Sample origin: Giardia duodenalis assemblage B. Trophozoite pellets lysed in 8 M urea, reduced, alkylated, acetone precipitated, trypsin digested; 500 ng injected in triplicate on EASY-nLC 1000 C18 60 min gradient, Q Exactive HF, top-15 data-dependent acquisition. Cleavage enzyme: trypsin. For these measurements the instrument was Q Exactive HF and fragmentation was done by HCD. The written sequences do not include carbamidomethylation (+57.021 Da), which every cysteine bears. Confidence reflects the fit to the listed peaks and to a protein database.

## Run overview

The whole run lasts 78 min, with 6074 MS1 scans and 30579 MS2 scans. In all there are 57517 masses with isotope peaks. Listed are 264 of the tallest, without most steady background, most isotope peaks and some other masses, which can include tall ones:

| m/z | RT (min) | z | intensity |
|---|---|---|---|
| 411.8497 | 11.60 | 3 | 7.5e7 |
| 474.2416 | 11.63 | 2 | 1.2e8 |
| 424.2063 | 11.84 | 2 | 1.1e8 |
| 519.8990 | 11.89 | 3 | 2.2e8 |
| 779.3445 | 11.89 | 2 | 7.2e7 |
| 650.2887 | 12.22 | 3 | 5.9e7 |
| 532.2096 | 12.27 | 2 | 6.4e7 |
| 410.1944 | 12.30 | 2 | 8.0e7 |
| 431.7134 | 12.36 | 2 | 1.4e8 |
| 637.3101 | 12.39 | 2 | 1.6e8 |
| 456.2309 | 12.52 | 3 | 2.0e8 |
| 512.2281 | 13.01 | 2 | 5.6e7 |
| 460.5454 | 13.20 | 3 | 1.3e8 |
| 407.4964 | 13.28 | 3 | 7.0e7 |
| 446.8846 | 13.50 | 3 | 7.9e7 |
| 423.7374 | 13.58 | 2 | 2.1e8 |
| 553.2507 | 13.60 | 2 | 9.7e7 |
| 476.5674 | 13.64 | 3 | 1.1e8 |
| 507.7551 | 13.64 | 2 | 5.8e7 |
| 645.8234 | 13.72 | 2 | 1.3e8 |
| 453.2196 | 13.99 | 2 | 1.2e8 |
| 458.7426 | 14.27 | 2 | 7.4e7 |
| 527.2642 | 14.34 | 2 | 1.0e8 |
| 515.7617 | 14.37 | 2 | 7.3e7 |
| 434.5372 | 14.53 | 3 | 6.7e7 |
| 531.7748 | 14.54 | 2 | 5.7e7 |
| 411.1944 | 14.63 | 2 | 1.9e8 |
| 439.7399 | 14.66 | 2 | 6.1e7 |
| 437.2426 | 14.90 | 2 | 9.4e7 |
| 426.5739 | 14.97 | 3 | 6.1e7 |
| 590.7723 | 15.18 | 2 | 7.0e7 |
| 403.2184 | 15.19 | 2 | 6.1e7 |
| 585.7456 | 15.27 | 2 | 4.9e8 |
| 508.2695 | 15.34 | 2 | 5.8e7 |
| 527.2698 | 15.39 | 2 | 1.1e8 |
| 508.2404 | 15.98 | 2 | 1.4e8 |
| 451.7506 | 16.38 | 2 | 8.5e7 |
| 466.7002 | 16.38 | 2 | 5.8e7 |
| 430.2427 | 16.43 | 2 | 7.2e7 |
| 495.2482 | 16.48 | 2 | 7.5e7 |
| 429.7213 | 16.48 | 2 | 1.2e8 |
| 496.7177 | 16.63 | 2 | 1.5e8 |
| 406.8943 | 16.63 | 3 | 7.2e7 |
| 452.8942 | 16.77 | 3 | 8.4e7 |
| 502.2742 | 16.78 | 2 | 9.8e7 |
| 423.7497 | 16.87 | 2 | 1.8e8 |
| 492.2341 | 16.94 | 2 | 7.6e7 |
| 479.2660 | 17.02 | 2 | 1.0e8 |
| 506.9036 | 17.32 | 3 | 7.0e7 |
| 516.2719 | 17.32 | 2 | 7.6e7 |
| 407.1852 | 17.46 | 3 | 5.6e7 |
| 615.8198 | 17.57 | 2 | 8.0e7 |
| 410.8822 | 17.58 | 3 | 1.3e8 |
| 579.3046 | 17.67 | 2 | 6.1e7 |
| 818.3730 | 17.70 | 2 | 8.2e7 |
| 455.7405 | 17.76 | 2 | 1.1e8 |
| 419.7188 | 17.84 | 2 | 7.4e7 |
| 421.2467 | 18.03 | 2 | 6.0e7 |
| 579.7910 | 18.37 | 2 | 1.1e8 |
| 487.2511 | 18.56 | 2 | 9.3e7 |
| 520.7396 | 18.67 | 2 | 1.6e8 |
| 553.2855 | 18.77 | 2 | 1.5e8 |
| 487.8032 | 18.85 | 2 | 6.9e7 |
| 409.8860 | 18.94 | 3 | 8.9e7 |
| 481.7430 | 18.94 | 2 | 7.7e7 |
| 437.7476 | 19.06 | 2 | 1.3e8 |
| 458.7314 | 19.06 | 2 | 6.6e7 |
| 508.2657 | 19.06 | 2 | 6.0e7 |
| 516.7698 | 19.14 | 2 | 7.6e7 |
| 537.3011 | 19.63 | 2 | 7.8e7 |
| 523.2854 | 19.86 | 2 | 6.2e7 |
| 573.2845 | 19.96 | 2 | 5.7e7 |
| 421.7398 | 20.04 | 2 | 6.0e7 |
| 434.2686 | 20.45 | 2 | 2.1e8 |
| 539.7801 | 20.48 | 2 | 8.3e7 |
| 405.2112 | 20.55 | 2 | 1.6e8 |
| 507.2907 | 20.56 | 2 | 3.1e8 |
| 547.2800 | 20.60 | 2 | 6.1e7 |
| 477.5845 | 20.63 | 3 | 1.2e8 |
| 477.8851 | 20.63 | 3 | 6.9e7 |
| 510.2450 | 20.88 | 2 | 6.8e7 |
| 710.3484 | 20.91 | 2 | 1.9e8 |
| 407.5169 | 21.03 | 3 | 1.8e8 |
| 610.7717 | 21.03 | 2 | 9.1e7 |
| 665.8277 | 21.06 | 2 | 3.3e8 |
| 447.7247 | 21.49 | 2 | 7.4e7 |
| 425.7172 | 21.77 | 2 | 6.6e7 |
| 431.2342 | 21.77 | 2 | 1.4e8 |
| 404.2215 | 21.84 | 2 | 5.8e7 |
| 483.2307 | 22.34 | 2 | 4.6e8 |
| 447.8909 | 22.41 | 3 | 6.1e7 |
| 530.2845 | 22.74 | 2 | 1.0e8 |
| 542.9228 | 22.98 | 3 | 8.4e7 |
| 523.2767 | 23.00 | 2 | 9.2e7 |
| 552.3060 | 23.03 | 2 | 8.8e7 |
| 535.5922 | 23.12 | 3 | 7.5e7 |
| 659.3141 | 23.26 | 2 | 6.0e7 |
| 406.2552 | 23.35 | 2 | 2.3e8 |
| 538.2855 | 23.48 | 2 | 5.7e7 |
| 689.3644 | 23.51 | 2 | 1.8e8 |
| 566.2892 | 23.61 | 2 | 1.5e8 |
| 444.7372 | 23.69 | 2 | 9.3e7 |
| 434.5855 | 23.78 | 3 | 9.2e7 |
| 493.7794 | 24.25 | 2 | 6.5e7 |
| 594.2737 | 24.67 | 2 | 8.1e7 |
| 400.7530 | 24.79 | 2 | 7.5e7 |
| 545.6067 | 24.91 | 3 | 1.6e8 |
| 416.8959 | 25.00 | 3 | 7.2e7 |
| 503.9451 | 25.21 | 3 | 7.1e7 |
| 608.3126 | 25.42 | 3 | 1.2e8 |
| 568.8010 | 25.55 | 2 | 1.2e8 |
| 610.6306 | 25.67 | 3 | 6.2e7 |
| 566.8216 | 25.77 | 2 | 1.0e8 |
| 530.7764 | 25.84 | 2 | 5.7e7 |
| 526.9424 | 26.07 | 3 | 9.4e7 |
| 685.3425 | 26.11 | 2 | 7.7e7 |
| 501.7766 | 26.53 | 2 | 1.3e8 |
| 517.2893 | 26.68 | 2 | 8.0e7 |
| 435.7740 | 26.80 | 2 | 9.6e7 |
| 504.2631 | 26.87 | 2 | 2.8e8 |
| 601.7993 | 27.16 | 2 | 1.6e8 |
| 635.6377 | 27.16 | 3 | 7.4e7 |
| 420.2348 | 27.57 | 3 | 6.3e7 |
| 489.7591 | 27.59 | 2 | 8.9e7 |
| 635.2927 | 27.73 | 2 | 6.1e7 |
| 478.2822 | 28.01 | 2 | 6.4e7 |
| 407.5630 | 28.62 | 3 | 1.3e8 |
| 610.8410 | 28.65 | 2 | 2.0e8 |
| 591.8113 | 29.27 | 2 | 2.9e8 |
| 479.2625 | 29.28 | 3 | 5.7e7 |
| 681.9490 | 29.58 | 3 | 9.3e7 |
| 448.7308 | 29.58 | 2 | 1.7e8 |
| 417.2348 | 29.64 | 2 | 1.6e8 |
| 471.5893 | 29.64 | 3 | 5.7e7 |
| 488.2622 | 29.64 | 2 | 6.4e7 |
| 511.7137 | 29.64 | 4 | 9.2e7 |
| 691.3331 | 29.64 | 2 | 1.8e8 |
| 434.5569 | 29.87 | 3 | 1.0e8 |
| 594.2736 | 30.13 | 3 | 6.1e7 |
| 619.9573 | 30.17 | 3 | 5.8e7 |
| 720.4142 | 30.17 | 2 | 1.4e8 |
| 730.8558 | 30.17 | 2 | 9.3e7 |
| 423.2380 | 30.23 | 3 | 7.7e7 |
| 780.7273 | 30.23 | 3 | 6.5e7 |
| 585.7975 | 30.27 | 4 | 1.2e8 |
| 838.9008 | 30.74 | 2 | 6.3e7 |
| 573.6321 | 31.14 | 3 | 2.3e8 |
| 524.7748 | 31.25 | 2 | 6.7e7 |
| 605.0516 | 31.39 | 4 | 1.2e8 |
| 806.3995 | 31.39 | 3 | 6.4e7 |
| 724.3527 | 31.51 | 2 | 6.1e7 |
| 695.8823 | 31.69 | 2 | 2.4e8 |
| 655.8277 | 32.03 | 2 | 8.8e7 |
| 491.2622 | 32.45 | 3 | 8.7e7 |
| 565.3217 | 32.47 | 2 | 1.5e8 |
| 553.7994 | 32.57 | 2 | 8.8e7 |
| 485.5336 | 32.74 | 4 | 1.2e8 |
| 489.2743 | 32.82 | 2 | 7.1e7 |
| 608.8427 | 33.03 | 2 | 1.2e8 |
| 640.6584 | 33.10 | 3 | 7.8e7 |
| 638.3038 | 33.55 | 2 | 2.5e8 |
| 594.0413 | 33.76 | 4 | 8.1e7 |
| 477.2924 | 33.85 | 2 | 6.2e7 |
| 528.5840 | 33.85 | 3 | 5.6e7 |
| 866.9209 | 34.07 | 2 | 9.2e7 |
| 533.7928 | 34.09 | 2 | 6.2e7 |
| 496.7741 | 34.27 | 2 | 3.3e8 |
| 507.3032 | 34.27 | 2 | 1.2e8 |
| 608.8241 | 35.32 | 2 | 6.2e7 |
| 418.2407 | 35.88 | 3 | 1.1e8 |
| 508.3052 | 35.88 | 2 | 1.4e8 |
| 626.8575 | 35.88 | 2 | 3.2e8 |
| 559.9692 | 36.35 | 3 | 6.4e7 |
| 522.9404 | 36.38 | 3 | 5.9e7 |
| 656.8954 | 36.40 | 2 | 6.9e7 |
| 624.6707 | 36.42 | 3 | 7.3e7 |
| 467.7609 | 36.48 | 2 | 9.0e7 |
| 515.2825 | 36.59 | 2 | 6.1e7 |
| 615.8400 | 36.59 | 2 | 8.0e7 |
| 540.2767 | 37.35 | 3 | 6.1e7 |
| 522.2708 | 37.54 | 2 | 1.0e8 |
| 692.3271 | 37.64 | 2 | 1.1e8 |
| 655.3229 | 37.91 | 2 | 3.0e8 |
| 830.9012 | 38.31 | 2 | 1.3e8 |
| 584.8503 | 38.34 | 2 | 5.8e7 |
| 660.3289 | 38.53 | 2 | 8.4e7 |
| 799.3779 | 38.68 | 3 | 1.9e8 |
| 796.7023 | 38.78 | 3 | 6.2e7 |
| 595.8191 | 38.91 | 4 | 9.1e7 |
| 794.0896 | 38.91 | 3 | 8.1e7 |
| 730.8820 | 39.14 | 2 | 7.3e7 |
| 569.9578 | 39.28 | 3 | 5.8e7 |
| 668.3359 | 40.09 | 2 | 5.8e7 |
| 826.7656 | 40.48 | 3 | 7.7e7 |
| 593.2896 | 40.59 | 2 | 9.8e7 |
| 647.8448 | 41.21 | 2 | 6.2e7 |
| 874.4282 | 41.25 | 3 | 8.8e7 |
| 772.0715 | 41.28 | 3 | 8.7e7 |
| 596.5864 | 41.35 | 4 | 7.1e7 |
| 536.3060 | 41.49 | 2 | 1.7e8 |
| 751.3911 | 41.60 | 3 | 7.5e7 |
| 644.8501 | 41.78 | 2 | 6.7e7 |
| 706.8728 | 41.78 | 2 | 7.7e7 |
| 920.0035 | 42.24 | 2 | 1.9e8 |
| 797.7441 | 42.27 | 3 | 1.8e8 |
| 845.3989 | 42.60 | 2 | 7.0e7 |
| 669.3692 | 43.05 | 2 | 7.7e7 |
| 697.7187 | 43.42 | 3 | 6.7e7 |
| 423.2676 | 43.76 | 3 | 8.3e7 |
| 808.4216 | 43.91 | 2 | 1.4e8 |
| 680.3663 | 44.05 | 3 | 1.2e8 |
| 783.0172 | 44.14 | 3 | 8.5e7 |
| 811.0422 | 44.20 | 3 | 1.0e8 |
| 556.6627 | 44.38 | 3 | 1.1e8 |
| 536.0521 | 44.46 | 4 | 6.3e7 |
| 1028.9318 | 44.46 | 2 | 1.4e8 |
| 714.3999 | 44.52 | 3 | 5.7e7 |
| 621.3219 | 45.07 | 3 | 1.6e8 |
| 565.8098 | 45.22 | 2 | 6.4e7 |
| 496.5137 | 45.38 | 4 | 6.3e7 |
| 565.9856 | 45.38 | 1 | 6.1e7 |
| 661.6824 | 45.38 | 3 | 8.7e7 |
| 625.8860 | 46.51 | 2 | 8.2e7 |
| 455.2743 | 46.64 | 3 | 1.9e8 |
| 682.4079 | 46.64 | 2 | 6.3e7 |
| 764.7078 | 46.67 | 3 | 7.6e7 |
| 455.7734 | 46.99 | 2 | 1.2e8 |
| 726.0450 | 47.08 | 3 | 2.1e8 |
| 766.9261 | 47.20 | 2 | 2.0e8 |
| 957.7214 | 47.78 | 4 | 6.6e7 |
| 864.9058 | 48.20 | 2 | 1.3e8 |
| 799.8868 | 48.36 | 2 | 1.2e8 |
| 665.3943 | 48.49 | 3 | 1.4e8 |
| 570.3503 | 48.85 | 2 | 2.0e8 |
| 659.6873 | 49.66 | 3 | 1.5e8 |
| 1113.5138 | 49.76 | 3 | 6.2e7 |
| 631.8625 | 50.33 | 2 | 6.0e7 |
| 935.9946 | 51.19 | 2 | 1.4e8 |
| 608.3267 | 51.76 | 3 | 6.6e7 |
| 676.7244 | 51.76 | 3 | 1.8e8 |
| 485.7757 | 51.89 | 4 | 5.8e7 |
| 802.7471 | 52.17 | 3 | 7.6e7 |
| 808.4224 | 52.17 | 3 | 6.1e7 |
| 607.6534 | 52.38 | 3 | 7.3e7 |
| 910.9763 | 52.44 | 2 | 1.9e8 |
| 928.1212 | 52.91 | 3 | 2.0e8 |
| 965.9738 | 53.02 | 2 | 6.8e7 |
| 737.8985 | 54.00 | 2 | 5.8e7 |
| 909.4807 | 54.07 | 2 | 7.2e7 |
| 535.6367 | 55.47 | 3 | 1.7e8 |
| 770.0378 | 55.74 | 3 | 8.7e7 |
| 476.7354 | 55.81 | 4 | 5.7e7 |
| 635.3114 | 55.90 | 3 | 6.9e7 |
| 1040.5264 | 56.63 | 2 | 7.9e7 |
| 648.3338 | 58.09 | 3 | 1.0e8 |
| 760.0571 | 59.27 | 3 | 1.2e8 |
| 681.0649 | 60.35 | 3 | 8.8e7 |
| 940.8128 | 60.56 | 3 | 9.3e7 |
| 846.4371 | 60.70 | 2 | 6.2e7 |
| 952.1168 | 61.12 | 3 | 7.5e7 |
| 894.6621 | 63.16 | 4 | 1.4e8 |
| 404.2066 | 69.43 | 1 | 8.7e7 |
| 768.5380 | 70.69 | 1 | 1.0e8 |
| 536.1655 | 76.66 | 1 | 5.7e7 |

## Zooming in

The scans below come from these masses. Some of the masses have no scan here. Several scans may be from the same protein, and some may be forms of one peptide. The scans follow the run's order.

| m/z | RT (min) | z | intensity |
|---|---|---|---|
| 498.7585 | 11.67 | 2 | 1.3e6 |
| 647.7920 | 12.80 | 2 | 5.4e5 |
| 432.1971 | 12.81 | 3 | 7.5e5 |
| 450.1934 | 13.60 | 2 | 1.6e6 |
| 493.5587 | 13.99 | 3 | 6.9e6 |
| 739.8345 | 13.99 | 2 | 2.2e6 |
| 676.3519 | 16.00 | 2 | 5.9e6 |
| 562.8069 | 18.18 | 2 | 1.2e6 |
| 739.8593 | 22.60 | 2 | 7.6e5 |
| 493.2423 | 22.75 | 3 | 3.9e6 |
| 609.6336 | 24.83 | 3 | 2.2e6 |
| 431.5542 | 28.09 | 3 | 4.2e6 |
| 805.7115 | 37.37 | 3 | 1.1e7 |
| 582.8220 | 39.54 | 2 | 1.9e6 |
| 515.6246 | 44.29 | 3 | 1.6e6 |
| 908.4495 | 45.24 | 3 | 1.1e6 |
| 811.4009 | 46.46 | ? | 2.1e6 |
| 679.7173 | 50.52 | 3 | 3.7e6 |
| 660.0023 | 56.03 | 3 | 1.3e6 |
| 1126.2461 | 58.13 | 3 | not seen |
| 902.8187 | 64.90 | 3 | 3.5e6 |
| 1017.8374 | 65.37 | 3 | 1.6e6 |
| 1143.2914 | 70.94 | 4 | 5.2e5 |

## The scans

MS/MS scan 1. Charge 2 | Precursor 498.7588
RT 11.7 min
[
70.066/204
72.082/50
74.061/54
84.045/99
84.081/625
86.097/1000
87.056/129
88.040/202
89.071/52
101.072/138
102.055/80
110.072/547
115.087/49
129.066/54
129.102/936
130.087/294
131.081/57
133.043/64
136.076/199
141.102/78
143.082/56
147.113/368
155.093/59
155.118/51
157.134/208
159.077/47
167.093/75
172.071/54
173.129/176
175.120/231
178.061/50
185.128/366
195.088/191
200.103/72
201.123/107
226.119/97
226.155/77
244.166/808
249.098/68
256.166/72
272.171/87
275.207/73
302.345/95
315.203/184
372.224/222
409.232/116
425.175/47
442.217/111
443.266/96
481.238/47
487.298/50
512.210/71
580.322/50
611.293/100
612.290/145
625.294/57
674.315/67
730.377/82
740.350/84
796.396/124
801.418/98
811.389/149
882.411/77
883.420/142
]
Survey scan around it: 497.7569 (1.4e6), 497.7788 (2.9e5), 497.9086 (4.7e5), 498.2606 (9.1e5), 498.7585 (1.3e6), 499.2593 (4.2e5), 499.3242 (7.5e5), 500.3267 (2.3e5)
Marked peaks: 147.11: y1 +K, 372.22: y3 +PQ, 443.27: y4 +A, 580.32: y5 +H, 796.40: y7 +SE, 883.42: y8 +S, 442.22: y8++, 201.12: b2 +LS, 625.29: b6, 129.10: y1-H2O, 130.09: y1-NH3, 173.13: a2, 425.18: int SEHA, 70.07: P immonium, 84.05: E-H2O immonium, 84.08: K-NH3 immonium, 86.10: L/I immonium, 101.07: Q immonium, 102.06: E immonium, 110.07: H immonium
Assignment: LSSEHAPQK
Confidence in the match: confident, 98%

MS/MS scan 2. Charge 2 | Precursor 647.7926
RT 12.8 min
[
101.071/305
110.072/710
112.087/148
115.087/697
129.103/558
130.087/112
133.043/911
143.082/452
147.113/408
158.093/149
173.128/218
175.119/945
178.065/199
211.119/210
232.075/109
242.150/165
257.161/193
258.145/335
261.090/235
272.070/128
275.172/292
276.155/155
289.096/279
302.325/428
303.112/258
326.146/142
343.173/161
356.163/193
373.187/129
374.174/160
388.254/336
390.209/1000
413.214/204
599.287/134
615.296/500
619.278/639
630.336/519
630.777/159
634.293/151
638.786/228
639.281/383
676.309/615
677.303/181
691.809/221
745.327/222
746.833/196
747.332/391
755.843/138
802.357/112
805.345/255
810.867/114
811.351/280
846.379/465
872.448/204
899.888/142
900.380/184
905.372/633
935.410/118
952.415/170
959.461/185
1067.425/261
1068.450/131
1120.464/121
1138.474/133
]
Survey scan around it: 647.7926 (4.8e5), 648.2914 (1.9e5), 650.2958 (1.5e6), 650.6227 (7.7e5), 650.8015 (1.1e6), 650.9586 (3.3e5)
Marked peaks: 175.12: y1 +R, 390.21: y3 +SQ, 619.28: y5 +ND, 805.35: y7 +AD, 952.42: y8 +F, 1067.43: y9 +D, 343.17: b3 +ARD, 676.31: b6 +FAD, 905.37: b8 +ND, 1120.46: b10 +SQ, 158.09: y1-NH3, 373.19: y3-NH3, 211.12: b2-NH3, 326.15: b3-NH3, 638.79: precursor-H2O++, 639.28: precursor-NH3++, 101.07: Q immonium, 112.09: R-NH3 immonium
Assignment: ARDFADNDSQR
Confidence in the match: confident, 99%

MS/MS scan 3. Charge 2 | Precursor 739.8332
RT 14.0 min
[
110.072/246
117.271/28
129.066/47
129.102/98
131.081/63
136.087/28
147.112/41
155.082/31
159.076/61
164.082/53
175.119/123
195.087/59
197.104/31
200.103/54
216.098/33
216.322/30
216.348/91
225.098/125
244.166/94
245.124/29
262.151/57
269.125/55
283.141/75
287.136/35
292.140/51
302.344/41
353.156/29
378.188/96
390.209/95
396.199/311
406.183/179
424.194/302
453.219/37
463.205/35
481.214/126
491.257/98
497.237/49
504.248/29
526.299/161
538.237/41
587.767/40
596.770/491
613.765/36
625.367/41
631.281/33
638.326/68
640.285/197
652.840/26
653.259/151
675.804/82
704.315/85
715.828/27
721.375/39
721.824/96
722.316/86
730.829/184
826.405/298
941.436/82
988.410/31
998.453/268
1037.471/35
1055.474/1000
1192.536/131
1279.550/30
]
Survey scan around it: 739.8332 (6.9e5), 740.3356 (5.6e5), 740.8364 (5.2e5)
Marked peaks: 175.12: y1 +R, 262.15: y2 +S, 390.21: y4 +GA, 491.26: y5 +T, 638.33: y6 +F, 826.41: y8 +ST, 941.44: y9 +D, 998.45: y10 +G, 1055.47: y11 +G, 1192.54: y12 +H, 596.77: y12++, 640.29: y13++ +S, 675.80: y14++ +A, 704.32: y15++ +G, 129.07: b2 +AG, 200.10: b3 +A, 287.14: b4 +S, 424.19: b5 +H, 481.21: b6 +G, 538.24: b7 +G, 653.26: b8 +D, 988.41: b11 +STF, 245.12: y2-NH3, 1037.47: y11-H2O, 587.77: y12-H2O++, 631.28: y13-H2O++, 269.13: b4-H2O, 406.18: b5-H2O, 463.21: b6-H2O, 396.20: a5, 453.22: a6, 730.83: precursor-H2O++, 131.08: int AS-CO, 159.08: int AS, 195.09: int HG, 197.10: int SH-CO, 216.10: int GAS, 225.10: int SH, 353.16: int GASH, 110.07: H immonium
Assignment: AGASHGGDSTFTGASR
Confidence in the match: confident, 99%

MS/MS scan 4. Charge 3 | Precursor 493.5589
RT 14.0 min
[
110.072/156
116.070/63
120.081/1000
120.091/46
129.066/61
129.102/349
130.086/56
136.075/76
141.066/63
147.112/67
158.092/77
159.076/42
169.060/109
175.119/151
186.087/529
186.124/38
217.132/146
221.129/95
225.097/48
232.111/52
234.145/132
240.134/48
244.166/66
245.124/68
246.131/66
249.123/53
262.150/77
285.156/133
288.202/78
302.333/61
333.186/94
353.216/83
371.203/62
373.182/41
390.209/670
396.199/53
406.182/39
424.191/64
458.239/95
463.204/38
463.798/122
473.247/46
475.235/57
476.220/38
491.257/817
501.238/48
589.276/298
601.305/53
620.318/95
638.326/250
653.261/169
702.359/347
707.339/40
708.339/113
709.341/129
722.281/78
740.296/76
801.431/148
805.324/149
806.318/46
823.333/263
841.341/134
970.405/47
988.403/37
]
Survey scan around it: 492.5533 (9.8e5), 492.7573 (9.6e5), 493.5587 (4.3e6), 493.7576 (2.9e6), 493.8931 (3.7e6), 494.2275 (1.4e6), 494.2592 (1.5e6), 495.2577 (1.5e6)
Same neutral mass as scan 3, at another charge and at about the same time. Recurring here: that scan's b5, b8, b11, y1, y2, y4, y5 and y6.
Marked peaks: 175.12: y1 +R, 262.15: y2 +S, 333.19: y3 +A, 390.21: y4 +G, 491.26: y5 +T, 246.13: y5++, 638.33: y6 +F, 129.07: b2 +AG, 424.19: b5 +ASH, 653.26: b8 +GGD, 740.30: b9 +S, 841.34: b10 +T, 988.40: b11 +F, 158.09: y1-NH3, 245.12: y2-NH3, 373.18: y4-NH3, 473.25: y5-H2O, 620.32: y6-H2O, 406.18: b5-H2O, 463.20: b6-H2O, 722.28: b9-H2O, 823.33: b10-H2O, 970.41: b11-H2O, 396.20: a5, 141.07: int AS-H2O, 159.08: int AS, 221.13: int TF-CO, 225.10: int SH, 249.12: int TF, 110.07: H immonium, 120.08: F immonium
Assignment: AGASHGGDSTFTGASR
Confidence in the match: confident, 99%
Probable second peptide in the scan: ANVIMSHSK [z=2] - 147.11: y1, 186.09: b2, 234.15: y2, 285.16: b3, 371.20: y3, 589.28: y5, 702.36: y6, 801.43: y7

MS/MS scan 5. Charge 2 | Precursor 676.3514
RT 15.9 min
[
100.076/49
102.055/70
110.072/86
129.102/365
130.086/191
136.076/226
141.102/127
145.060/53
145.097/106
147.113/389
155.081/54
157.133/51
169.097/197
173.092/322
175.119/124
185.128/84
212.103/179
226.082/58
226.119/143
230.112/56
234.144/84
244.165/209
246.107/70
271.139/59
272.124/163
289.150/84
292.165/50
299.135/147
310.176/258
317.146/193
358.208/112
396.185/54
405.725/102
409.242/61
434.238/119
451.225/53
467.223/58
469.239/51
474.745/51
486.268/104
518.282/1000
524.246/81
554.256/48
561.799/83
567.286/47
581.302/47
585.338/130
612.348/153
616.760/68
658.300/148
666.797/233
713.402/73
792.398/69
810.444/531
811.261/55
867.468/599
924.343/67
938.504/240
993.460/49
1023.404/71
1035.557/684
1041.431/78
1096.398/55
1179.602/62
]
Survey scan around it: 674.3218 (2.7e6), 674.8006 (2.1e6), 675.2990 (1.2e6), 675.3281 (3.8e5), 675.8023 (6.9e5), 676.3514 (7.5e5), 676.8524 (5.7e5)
Marked peaks: 147.11: y1 +K, 244.17: y2 +P, 358.21: y3 +N, 486.27: y4 +Q, 585.34: y5 +V, 810.44: y8 +PGA, 405.73: y8++, 867.47: y9 +G, 434.24: y9++, 938.50: y10 +A, 1035.56: y11 +P, 518.28: y11++, 561.80: y12++ +S, 1179.60: y13 +G, 173.09: b2 +AT, 230.11: b3 +G, 317.15: b4 +S, 129.10: y1-H2O, 130.09: y1-NH3, 469.24: y4-NH3, 581.30: y13-H2O++, 155.08: b2-H2O, 212.10: b3-H2O, 299.14: b4-H2O, 396.19: b5-H2O, 467.22: b6-H2O, 524.25: b7-H2O, 145.10: a2, 289.15: a4, 141.10: int PA-CO, 145.06: int GS, 169.10: int PA, 226.12: int PAG, 246.11: int TGS, 567.29: int PGAVQN
Assignment: ATGSPAGPGAVQNPK
Confidence in the match: confident, 99%

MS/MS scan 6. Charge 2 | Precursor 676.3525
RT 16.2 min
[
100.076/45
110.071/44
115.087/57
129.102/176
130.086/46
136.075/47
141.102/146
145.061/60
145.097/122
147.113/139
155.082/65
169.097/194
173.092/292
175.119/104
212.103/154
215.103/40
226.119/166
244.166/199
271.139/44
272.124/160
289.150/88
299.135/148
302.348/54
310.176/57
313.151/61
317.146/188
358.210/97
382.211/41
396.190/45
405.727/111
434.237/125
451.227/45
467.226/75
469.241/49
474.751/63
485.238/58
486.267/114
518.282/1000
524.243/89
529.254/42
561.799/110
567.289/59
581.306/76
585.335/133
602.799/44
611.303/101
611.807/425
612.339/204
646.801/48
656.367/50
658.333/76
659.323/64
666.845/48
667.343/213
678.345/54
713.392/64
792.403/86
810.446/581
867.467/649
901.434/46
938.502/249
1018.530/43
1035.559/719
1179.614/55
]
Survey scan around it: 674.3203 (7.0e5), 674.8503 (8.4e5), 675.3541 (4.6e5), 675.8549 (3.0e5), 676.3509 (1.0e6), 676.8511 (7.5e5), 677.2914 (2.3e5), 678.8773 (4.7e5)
Same precursor as scan 5 and at about the same time. Shared peaks include that scan's y8++, y9, y9++, y10, y11, y11++, y12++ and y13.
Marked peaks: 147.11: y1 +K, 244.17: y2 +P, 358.21: y3 +N, 486.27: y4 +Q, 585.34: y5 +V, 656.37: y6 +A, 713.39: y7 +G, 810.45: y8 +P, 405.73: y8++, 867.47: y9 +G, 434.24: y9++, 938.50: y10 +A, 1035.56: y11 +P, 518.28: y11++, 561.80: y12++ +S, 1179.61: y13 +G, 173.09: b2 +AT, 317.15: b4 +GS, 485.24: b6 +PA, 129.10: y1-H2O, 130.09: y1-NH3, 469.24: y4-NH3, 1018.53: y11-NH3, 581.31: y13-H2O++, 155.08: b2-H2O, 212.10: b3-H2O, 299.14: b4-H2O, 396.19: b5-H2O, 467.23: b6-H2O, 524.24: b7-H2O, 145.10: a2, 289.15: a4, 667.34: precursor-H2O++, 141.10: int PA-CO, 145.06: int GS, 169.10: int PA, 226.12: int PAG, 313.15: int GSPA, 451.23: int PAGPGA, 567.29: int PGAVQN
Assignment: ATGSPAGPGAVQNPK
Confidence in the match: confident, 99%

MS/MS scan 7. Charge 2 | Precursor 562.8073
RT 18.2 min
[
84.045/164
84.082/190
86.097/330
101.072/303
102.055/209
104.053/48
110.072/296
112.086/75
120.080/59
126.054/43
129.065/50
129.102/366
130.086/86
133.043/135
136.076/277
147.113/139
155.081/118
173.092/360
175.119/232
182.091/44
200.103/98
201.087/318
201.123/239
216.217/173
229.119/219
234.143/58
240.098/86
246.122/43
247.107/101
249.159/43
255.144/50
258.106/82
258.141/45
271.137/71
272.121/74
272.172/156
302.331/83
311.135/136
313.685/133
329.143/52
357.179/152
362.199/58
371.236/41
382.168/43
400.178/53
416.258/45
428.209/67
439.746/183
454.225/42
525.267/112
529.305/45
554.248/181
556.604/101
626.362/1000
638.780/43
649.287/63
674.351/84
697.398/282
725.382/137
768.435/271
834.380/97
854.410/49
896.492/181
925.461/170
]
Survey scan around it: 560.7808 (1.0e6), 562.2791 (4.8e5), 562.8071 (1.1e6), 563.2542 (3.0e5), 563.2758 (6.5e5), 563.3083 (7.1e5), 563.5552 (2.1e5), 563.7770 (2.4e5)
Marked peaks: 175.12: y1 +R, 272.17: y2 +P, 371.24: y3 +V, 529.31: y5 +SA, 626.36: y6 +P, 313.69: y6++, 697.40: y7 +A, 768.44: y8 +A, 896.49: y9 +Q, 229.12: b2 +VE, 357.18: b3 +Q, 428.21: b4 +A, 255.14: y2-NH3, 439.75: y9-H2O++, 201.12: a2, 271.14: int QAA, 311.14: int EQA-H2O, 329.14: int EQA, 84.05: E-H2O immonium, 101.07: Q immonium, 102.06: E immonium, 112.09: R-NH3 immonium
Assignment: VEQAAPSAVPR
Confidence in the match: confident, 99%
Probable second peptide in the scan: AEAESLYQSK [z=2] - 147.11: y1, 201.09: b2, 234.14: y2, 272.12: b3, 525.27: y4, 725.38: y6, 925.46: y8

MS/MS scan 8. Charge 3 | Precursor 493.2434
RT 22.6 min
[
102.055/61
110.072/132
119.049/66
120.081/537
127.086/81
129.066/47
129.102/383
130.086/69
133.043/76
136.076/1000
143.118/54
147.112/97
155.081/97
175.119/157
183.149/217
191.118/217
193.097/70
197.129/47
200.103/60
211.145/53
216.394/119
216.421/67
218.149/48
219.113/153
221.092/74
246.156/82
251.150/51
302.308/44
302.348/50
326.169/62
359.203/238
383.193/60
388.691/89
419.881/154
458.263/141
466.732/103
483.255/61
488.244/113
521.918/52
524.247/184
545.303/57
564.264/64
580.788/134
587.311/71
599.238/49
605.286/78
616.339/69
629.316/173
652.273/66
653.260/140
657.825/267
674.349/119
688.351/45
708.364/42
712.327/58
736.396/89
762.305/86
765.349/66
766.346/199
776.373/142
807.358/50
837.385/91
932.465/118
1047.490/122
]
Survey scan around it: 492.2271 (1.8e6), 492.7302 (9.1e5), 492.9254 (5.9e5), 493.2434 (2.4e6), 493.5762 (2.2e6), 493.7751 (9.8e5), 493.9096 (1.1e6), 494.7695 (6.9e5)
Marked peaks: 175.12: y1 +R, 359.20: y3 +PS, 488.24: y4 +E, 616.34: y5 +K, 776.37: y6 +C, 388.69: y6++, 932.47: y8 +GV, 466.73: y8++, 1047.49: y9 +D, 524.25: y9++, 580.79: y10++ +I, 629.32: y11++ +P, 419.88: y11+++, 657.83: y12++ +G, 221.09: b2 +YG, 193.10: a2, 326.17: int PID, 383.19: int GPID, 102.06: E immonium, 133.04: C(cam) immonium, 136.08: Y immonium
Assignment: YGPIDGVCKEPSR
Confidence in the match: confident, 99%

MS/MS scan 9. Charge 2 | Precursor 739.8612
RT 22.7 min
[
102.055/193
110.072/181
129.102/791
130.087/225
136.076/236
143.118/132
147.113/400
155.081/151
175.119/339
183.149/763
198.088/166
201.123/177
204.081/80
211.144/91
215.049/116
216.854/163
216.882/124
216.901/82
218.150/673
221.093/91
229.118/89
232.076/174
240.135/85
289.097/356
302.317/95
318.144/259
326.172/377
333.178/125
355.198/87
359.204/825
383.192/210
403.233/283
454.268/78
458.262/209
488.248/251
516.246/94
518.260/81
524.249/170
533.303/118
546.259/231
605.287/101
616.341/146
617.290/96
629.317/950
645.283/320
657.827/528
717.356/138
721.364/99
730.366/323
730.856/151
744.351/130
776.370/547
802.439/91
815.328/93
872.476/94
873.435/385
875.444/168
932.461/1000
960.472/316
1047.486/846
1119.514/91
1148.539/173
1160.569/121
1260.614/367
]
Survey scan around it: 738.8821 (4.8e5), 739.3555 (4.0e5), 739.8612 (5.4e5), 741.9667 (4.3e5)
Marked peaks: 175.12: y1 +R, 359.20: y3 +PS, 488.25: y4 +E, 616.34: y5 +K, 776.37: y6 +C, 875.44: y7 +V, 932.46: y8 +G, 1047.49: y9 +D, 524.25: y9++, 1160.57: y10 +I, 629.32: y11++ +P, 657.83: y12++ +G, 221.09: b2 +YG, 318.14: b3 +P, 546.26: b5 +ID, 1119.51: b10, 518.26: a5, 155.08: int GP, 183.15: int PI-CO, 201.12: int ID-CO, 211.14: int PI, 229.12: int ID, 326.17: int PID, 355.20: int KEP, 383.19: int GPID, 102.06: E immonium, 136.08: Y immonium
Assignment: YGPIDGVCKEPSR isolated at M+1
Confidence in the match: confident, 99%

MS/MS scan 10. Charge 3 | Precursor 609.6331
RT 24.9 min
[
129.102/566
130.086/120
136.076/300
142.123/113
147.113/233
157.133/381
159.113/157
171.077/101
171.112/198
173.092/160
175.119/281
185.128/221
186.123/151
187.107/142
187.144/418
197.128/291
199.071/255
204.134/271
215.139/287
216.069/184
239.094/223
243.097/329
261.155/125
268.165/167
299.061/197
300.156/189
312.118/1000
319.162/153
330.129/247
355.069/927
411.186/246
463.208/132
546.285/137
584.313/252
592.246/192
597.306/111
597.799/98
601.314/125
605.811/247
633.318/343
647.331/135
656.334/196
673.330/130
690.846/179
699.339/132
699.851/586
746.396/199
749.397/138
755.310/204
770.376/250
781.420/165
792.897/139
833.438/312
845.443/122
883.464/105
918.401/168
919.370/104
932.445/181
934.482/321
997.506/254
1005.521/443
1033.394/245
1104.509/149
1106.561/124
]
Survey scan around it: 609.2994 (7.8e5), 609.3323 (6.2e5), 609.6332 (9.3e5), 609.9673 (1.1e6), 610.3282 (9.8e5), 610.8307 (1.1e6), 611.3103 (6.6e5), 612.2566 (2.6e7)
Marked peaks: 147.11: y1 +K, 204.13: y2 +G, 319.16: y3 +D, 584.31: y5 +HK, 699.34: y6 +D, 770.38: y7 +A, 883.46: y8 +L, 997.51: y9 +N, 605.81: y12++ +GGV, 656.33: y13++ +T, 699.85: y14++ +S, 792.90: y16++ +SV, 243.10: b2 +[Acetyl]-AE, 330.13: b3 +S, 129.10: y1-H2O, 130.09: y1-NH3, 186.12: y2-H2O, 187.11: y2-NH3, 597.31: y12-NH3++, 647.33: y13-H2O++, 690.85: y14-H2O++, 312.12: b3-H2O, 411.19: b4-H2O, 300.16: int LAD
Assignment: [Acetyl]-AESVSTGGVNLADHKDGK
Confidence in the match: confident, 99%
Probable second peptide in the scan: LTATSLSGEVNK [z=2] - 215.14: b2, 261.16: y2, 546.29: y5, 633.32: y6, 833.44: y8, 934.48: y9, 1005.52: y10, 1106.56: y11

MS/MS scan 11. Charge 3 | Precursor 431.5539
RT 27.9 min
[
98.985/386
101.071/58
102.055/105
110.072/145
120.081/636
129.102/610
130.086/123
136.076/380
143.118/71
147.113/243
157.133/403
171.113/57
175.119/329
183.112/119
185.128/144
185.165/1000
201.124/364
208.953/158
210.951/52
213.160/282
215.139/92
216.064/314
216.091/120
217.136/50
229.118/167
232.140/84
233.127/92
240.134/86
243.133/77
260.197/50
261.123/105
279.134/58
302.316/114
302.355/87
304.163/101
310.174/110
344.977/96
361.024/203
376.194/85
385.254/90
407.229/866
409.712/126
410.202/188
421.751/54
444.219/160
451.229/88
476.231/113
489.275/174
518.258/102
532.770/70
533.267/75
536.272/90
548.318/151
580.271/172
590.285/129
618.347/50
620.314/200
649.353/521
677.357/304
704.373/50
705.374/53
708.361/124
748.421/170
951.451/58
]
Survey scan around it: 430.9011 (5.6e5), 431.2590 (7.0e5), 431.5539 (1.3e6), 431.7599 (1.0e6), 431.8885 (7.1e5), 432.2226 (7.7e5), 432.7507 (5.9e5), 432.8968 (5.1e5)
Marked peaks: 175.12: y1 +R, 304.16: y2 +E, 451.23: y3 +F, 580.27: y4 +E, 708.36: y5 +K, 951.45: y7 +DQ, 476.23: y7++, 532.77: y8++ +L, 590.29: y9++ +D, 229.12: b2 +LD, 409.71: y6-H2O++, 410.20: y6-NH3++, 201.12: a2, 533.27: int QKEF, 101.07: Q immonium, 102.06: E immonium, 120.08: F immonium
Assignment: LDLDQKEFER
Confidence in the match: confident, 99%
Probable second peptide in the scan: LVIEPYK [z=2] - 147.11: y1, 213.16: b2, 310.17: y2, 407.23: y3, 536.27: y4, 649.35: y5, 748.42: y6

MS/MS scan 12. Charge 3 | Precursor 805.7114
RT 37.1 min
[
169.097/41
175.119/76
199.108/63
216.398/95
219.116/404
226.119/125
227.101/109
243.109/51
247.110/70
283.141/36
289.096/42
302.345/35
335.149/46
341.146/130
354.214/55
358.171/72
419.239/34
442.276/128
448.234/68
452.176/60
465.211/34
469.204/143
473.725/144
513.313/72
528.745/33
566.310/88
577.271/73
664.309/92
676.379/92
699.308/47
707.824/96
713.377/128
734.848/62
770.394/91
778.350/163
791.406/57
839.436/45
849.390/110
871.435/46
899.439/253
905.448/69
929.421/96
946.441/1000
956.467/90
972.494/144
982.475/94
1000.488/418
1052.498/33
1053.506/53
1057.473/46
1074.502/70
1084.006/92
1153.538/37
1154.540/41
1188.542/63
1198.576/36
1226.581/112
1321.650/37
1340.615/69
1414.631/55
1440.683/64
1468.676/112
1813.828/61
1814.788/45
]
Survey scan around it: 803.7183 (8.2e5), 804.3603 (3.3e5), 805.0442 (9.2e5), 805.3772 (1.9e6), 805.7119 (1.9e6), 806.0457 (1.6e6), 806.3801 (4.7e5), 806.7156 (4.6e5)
Marked peaks: -
Assignment: not identified
Part of the spectrum fits: RVYFFGETPENQPANSELCR [z=3] - 175.12: y1, 335.15: y2, 419.24: b3, 448.23: y3, 566.31: b4, 664.31: y5, 713.38: b5, 770.39: b6, 778.35: y6, 849.39: y7, 899.44: b7, 946.44: y8, 1000.49: b8, 1074.50: y9, 1188.54: y10, 1226.58: b10, 1414.63: y12, 1468.68: b12

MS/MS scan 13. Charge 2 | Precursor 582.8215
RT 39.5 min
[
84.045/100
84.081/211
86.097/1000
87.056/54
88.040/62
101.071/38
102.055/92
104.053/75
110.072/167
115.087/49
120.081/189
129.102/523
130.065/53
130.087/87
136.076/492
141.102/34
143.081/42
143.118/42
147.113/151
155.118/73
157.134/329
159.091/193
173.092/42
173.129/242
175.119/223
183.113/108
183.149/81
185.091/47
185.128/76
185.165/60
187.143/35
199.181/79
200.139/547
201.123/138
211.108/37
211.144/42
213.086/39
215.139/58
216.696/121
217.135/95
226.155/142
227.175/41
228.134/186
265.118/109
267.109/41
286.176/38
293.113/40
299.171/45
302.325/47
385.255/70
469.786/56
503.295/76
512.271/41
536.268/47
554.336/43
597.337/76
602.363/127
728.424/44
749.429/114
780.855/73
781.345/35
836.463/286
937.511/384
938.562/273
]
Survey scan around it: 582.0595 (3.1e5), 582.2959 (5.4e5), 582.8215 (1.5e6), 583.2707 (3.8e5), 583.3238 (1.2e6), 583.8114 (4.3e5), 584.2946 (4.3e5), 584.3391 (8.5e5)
Marked peaks: 175.12: y1 +R, 503.30: y4 +NTI, 602.36: y5 +V, 749.43: y6 +F, 836.46: y7 +S, 937.51: y8 +T, 228.13: b2 +NL, 211.11: b2-NH3, 87.06: a1, 200.14: a2, 86.10: L/I immonium, 120.08: F immonium
Assignment: NLTSFVNTIR
Confidence in the match: confident, 99%

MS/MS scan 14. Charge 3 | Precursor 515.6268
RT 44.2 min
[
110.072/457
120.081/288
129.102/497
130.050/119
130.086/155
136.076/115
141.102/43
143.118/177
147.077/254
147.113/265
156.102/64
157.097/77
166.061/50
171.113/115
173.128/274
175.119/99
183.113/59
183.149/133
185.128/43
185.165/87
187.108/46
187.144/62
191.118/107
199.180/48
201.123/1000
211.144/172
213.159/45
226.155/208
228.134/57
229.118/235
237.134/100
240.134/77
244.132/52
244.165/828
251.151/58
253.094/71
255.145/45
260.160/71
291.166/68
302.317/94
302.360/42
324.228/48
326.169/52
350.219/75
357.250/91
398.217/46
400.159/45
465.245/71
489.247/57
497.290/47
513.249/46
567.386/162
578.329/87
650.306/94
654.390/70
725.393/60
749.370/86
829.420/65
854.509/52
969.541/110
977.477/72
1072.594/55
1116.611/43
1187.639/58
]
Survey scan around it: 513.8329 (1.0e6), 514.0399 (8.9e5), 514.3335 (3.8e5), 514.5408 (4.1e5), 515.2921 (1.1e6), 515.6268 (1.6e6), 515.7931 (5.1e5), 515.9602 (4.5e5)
Marked peaks: 147.11: y1 +K, 244.17: y2 +P, 357.25: y3 +I, 567.39: y5 +PI, 229.12: b2 +DI, 465.25: b4 +VH, 578.33: b5 +L, 725.39: b6 +F, 977.48: b8 +HD, 489.25: b8++, 129.10: y1-H2O, 130.09: y1-NH3, 226.16: y2-H2O, 201.12: a2, 183.15: int PI-CO, 185.17: int IV-CO, 211.14: int PI, 213.16: int IV, 237.13: int VH, 251.15: int HL, 253.09: int HD, 324.23: int PII, 326.17: int DPI, 350.22: int IVH, 398.22: int HLF, 400.16: int FHD, 497.29: int VHLF, 513.25: int LFHD, 110.07: H immonium, 120.08: F immonium
Assignment: DIVHLFHDPIIPK isolated at M+1
Confidence in the match: confident, 99%

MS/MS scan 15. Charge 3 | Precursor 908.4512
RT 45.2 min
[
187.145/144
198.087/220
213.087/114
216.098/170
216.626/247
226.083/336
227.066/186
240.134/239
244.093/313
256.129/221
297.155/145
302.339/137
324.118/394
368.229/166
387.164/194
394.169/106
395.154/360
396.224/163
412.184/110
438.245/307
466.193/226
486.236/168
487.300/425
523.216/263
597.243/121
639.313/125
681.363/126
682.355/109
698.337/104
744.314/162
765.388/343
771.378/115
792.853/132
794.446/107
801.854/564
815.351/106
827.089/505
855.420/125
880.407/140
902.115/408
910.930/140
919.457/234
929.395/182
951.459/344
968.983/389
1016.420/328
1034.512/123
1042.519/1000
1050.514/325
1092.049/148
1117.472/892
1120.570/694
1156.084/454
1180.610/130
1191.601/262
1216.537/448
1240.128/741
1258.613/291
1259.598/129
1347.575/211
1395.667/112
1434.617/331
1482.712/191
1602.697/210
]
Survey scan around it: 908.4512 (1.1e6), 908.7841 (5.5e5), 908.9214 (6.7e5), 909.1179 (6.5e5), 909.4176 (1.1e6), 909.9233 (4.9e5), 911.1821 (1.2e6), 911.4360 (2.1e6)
Marked peaks: 487.30: y4, 765.39: y6 +YD, 880.41: y7 +D, 951.46: y8 +A, 1050.51: y9 +V, 1258.61: y11 +HA, 1395.67: y12 +H, 698.34: y12++, 1482.71: y13 +S, 855.42: y15++ +NL, 919.46: y16++ +Q, 968.98: y17++ +V, 1042.52: y18++ +F, 1092.05: y19++ +V, 1120.57: y20++ +G, 1156.08: y21++ +A, 1191.60: y22++ +A, 1240.13: y23++ +P, 827.09: y23+++, 244.09: b2 +QD, 412.18: b4 +PA, 639.31: b7 +AGV, 910.93: y16-NH3++, 226.08: b2-H2O, 227.07: b2-NH3, 324.12: b3-NH3, 394.17: b4-H2O, 395.15: b4-NH3, 466.19: b5-NH3, 523.22: b6-NH3, 216.10: a2, 902.12: precursor-H2O+++, 213.09: int DP, 240.13: int PAA, 297.16: int PAAG, 396.22: int PAAGV
Assignment: QDPAAGVFVQNLSHHAVADYDAIQR isolated at M+1
Confidence in the match: confident, 99%

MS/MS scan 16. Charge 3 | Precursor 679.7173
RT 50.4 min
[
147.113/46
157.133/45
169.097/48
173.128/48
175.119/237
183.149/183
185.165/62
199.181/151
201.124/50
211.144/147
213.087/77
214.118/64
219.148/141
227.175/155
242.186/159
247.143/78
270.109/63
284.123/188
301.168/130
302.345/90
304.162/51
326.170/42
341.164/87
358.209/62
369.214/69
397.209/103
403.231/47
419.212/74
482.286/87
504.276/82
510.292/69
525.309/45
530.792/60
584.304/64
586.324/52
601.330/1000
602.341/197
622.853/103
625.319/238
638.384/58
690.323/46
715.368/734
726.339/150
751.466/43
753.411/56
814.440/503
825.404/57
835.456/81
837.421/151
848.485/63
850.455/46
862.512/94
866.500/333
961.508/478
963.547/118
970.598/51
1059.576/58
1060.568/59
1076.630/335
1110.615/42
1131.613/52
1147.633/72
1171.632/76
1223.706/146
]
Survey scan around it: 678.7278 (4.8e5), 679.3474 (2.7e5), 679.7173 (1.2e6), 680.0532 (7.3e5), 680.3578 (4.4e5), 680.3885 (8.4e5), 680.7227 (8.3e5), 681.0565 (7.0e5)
Marked peaks: 175.12: y1 +R, 304.16: y2 +E, 403.23: y3 +V, 504.28: y4 +T, 601.33: y5 +P, 301.17: y5++, 715.37: y6 +N, 814.44: y7 +V, 961.51: y8 +F, 1171.63: y10 +PL, 586.32: y10++, 242.19: b2 +LK, 525.31: b5 +PDA, 638.38: b6 +I, 751.47: b7 +L, 866.50: b8 +D, 963.55: b9 +P, 482.29: b9++, 1076.63: b10 +L, 1223.71: b11 +F, 584.30: y5-NH3, 848.49: b8-H2O, 173.13: int TV-CO, 183.15: int PL-CO, 199.18: int IL-CO, 201.12: int TV, 211.14: int PL, 213.09: int PD, 214.12: int VN, 219.15: int FV-CO, 227.18: int IL, 247.14: int FV, 284.12: int PDA, 326.17: int LDP, 358.21: int PLF, 397.21: int PDAI, 510.29: int PDAIL, 625.32: int PDAILD
Assignment: LKPDAILDPLFVNPTVER
Confidence in the match: confident, 99%

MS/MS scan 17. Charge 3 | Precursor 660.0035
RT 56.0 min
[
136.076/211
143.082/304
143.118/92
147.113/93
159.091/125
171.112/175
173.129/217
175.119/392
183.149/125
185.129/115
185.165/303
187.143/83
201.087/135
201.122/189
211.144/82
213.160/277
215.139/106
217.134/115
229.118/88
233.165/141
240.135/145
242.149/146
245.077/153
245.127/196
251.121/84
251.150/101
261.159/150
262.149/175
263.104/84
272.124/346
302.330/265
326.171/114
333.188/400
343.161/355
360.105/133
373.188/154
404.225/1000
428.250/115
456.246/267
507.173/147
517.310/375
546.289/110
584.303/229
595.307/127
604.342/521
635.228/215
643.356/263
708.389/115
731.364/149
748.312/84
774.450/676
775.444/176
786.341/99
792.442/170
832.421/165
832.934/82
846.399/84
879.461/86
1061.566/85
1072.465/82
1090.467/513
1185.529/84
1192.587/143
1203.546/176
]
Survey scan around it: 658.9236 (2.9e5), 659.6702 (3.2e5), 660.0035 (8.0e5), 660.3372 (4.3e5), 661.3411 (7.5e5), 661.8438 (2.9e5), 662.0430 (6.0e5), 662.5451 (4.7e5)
Marked peaks: 175.12: y1 +R, 262.15: y2 +S, 333.19: y3 +A, 404.23: y4 +A, 517.31: y5 +L, 604.34: y6 +S, 774.45: y8 +LG, 143.08: b2 +AA, 272.12: b3 +E, 343.16: b4 +A, 456.25: b5 +L, 584.30: b6 +Q, 846.40: b8 +FD, 1090.47: b10 +ED, 1203.55: b11 +L, 245.13: y2-NH3, 643.36: y7-H2O, 1072.47: b10-H2O, 428.25: a5, 143.12: int LG-CO, 171.11: int LG, 173.13: int SL-CO, 185.13: int AL, 201.09: int AE, 201.12: int SL, 229.12: int DL, 242.15: int LQ, 245.08: int DE, 263.10: int FD, 360.11: int DED, 507.17: int FDED
Assignment: AAEALQFDEDLLGSLAASR isolated at M+1
Confidence in the match: confident, 99%

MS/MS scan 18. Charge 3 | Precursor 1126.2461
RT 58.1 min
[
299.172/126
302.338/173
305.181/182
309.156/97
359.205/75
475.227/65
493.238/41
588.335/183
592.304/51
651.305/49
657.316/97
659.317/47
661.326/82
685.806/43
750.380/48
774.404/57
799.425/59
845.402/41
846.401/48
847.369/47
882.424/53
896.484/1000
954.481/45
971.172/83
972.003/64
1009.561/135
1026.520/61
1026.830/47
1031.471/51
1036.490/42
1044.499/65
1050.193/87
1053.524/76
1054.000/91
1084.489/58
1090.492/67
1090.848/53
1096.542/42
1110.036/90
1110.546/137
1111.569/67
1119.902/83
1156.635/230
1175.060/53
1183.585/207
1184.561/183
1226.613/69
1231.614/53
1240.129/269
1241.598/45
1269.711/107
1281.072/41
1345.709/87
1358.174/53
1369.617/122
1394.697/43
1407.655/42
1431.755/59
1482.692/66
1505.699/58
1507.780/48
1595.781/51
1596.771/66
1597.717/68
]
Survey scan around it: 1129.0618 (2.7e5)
Marked peaks: 305.18: y3 +SAK, 588.34: y6 +PSV, 799.43: y8 +PN, 896.48: y9 +P, 1009.56: y10 +L, 1156.64: y11 +F, 1269.71: y12 +L, 299.17: b3 +NIA, 661.33: b6 +SQF, 1084.49: b10, 1369.62: b13 +VAD, 1482.69: b14 +L, 1595.78: b15 +L, 1053.52: b20++, 1110.04: b21++ +L, 1183.59: b22++ +F, 1240.13: b23++ +L, 882.42: b17-NH3++, 1044.50: b20-H2O++, 1175.06: b22-NH3++, 1231.61: b23-NH3++, 1119.90: precursor-NH3+++, 309.16: int PPN, 493.24: int PPNPS, 592.30: int PPNPSV, 1110.55: b21++ isotope, 1596.77: b15 isotope
Assignment: NIASQFGNHDVADLLANSTHLFLPPNPSVSAK isolated at M+2
Confidence in the match: probable, 90%

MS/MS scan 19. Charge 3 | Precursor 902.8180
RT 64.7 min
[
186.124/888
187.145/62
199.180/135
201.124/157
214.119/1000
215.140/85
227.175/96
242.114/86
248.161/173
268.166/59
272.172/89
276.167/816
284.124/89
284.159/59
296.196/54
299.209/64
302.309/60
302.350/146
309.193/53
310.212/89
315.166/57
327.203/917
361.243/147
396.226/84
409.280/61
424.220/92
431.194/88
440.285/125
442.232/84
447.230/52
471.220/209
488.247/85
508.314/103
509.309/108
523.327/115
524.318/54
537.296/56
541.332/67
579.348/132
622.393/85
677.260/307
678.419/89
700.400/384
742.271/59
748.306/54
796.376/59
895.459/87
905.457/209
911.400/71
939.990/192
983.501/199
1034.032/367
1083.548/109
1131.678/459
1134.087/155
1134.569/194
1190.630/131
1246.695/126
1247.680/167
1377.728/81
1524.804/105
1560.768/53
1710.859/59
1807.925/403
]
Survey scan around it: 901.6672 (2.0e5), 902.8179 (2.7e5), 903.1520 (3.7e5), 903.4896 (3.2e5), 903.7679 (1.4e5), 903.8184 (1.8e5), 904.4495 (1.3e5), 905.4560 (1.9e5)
Marked peaks: 248.16: y2 +TK, 361.24: y3 +L, 508.31: y4 +F, 579.35: y5 +A, 678.42: y6 +V, 1131.68: y10, 1246.70: y11 +D, 1377.73: y12 +M, 1524.80: y13 +F, 1710.86: y15 +GE, 1807.93: y16 +P, 939.99: y17++ +A, 983.50: y18++ +S, 1034.03: y19++ +T, 1083.55: y20++ +V, 1134.09: y21++ +T, 1190.63: y22++ +I, 214.12: b2 +NV, 327.20: b3 +I, 440.29: b4 +I, 541.33: b5 +T, 509.31: y9-NH3++, 895.46: y16-H2O++, 309.19: b3-H2O, 523.33: b5-H2O, 622.39: b6-H2O, 186.12: a2, 299.21: a3, 187.15: int IT-CO, 199.18: int II-CO, 201.12: int TV, 215.14: int IT, 227.18: int II, 284.12: int PGE, 431.19: int PGEF, 677.26: int PGEFMD
Assignment: NVIITVTSAPGEFMDPEKVVAFLTK
Confidence in the match: confident, 99%

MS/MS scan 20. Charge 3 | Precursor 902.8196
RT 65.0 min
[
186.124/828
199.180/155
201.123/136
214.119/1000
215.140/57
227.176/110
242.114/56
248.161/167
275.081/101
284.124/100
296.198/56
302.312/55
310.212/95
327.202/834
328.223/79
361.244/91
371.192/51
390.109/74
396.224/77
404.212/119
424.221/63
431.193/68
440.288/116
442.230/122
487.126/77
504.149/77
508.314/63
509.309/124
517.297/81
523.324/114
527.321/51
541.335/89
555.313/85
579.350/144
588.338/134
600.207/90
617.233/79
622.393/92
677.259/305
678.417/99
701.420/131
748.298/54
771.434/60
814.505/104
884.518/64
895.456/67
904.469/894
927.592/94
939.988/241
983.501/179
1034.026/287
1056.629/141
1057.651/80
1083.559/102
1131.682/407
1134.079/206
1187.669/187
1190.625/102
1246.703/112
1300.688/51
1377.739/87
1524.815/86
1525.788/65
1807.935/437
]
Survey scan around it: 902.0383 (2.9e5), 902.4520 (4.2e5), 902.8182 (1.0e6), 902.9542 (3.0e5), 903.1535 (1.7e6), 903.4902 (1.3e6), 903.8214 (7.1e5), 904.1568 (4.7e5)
Same precursor as scan 19 and at about the same time. Shared peaks include scan 19's y13, y16, y17++, y18++, y19++, y20++, y21++ and y22++.
Marked peaks: 248.16: y2 +TK, 361.24: y3 +L, 508.31: y4 +F, 579.35: y5 +A, 678.42: y6 +V, 1131.68: y10, 1246.70: y11 +D, 1377.74: y12 +M, 1524.82: y13 +F, 1807.94: y16 +PGE, 904.47: y16++, 939.99: y17++ +A, 983.50: y18++ +S, 1034.03: y19++ +T, 1083.56: y20++ +V, 1134.08: y21++ +T, 1190.63: y22++ +I, 214.12: b2 +NV, 327.20: b3 +I, 440.29: b4 +I, 541.34: b5 +T, 895.46: y16-H2O++, 523.32: b5-H2O, 622.39: b6-H2O, 186.12: a2, 199.18: int II-CO, 201.12: int TV, 215.14: int IT, 227.18: int II, 284.12: int PGE, 310.21: int IIT-H2O, 328.22: int IIT, 431.19: int PGEF, 677.26: int PGEFMD
Assignment: NVIITVTSAPGEFMDPEKVVAFLTK
Confidence in the match: confident, 99%

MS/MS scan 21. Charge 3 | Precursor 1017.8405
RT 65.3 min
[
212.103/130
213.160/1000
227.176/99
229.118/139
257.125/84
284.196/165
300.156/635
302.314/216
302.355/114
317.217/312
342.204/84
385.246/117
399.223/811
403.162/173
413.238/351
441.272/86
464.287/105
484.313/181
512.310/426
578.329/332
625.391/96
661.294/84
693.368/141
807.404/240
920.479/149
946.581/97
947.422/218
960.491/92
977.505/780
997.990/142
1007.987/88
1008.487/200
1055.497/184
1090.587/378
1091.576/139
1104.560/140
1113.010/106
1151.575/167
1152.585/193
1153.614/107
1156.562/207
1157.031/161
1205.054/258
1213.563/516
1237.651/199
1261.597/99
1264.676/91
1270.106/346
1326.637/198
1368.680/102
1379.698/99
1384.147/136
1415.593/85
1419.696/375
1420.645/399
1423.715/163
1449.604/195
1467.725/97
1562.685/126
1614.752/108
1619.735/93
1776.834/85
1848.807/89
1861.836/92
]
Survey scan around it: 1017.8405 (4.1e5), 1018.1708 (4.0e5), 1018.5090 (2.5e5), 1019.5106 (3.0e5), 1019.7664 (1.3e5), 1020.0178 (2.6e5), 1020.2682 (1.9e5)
Marked peaks: 317.22: y3 +LGK, 464.29: y4 +F, 578.33: y5 +N, 693.37: y6 +D, 807.40: y7 +N, 920.48: y8 +L, 977.51: y9 +G, 1090.59: y10 +I, 1237.65: y11 +F, 1423.72: y12 +W, 997.99: y16++, 1055.50: y17++ +D, 1113.01: y18++ +D, 1156.56: y19++ +S, 1213.56: y20++ +N, 1270.11: y21++ +I, 1326.64: y22++ +L, 1384.15: y23++ +D, 1419.70: y24++ +A, 213.16: b2 +VI, 284.20: b3 +A, 399.22: b4 +D, 512.31: b5 +L, 625.39: b6 +I, 960.49: y9-NH3, 1205.05: y20-NH3++, 1261.60: y21-NH3++, 1467.73: y25-NH3++, 484.31: a5, 227.18: int LI, 229.12: int DL, 300.16: int IAD, 342.20: int DLI, 413.24: int IADL
Assignment: VIADLINSDDNWRDWFIGLNDNFLGK isolated at M+1
Confidence in the match: confident, 99%

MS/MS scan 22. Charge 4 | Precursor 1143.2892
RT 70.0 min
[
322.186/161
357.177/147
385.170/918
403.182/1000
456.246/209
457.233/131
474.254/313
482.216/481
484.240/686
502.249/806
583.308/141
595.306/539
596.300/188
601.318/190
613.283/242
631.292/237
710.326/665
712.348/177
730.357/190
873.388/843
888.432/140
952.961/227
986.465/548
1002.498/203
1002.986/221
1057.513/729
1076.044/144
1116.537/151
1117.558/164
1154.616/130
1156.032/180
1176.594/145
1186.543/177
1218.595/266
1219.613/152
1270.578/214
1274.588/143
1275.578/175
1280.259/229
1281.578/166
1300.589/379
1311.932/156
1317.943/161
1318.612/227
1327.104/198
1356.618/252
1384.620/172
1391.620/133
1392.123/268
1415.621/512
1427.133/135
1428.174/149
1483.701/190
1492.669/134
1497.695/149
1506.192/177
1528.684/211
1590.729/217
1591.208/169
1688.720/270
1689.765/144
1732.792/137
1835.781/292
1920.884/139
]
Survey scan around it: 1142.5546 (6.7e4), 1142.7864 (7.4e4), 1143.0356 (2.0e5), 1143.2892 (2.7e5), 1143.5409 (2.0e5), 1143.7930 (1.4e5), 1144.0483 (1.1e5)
Marked peaks: -
Assignment: no peptide assigned

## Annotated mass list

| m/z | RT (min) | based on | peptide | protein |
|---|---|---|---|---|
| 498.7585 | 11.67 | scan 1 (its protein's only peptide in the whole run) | LSSEHAPQK | Pescadillo homolog (A0A132NQH1) (rests on one peptide) |
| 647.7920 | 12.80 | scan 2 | ARDFADNDSQR | - |
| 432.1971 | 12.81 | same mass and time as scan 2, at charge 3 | ARDFADNDSQR | - |
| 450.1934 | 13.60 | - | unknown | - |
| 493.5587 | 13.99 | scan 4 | AGASHGGDSTFTGASR | - |
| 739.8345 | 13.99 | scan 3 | AGASHGGDSTFTGASR | - |
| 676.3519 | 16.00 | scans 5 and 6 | ATGSPAGPGAVQNPK | - |
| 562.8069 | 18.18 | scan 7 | VEQAAPSAVPR | - |
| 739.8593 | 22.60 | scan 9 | YGPIDGVCKEPSR isolated at M+1 | - |
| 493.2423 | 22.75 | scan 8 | YGPIDGVCKEPSR | - |
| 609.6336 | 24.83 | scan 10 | [Acetyl]-AESVSTGGVNLADHKDGK | - |
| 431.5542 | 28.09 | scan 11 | LDLDQKEFER | - |
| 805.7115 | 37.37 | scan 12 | unknown | - |
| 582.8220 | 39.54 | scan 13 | NLTSFVNTIR | - |
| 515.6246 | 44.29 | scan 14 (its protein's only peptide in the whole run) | DIVHLFHDPIIPK isolated at M+1 | Pescadillo homolog (A0A132NQH1) (rests on one peptide) |
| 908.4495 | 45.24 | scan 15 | QDPAAGVFVQNLSHHAVADYDAIQR isolated at M+1 | - |
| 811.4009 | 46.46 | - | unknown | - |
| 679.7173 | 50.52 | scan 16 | LKPDAILDPLFVNPTVER | - |
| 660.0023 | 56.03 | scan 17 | AAEALQFDEDLLGSLAASR isolated at M+1 | - |
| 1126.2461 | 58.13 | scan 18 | NIASQFGNHDVADLLANSTHLFLPPNPSVSAK isolated at M+2 | - |
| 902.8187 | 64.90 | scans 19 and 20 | NVIITVTSAPGEFMDPEKVVAFLTK | - |
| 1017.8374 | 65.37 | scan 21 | VIADLINSDDNWRDWFIGLNDNFLGK isolated at M+1 | - |
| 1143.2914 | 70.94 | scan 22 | unknown | - |

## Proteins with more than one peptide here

- Scans 1 and 14: 2 peptides of Pescadillo homolog (QR46_3772, A0A132NQH1). These scans cover residues 97-109 and 175-183 of its 618 residues.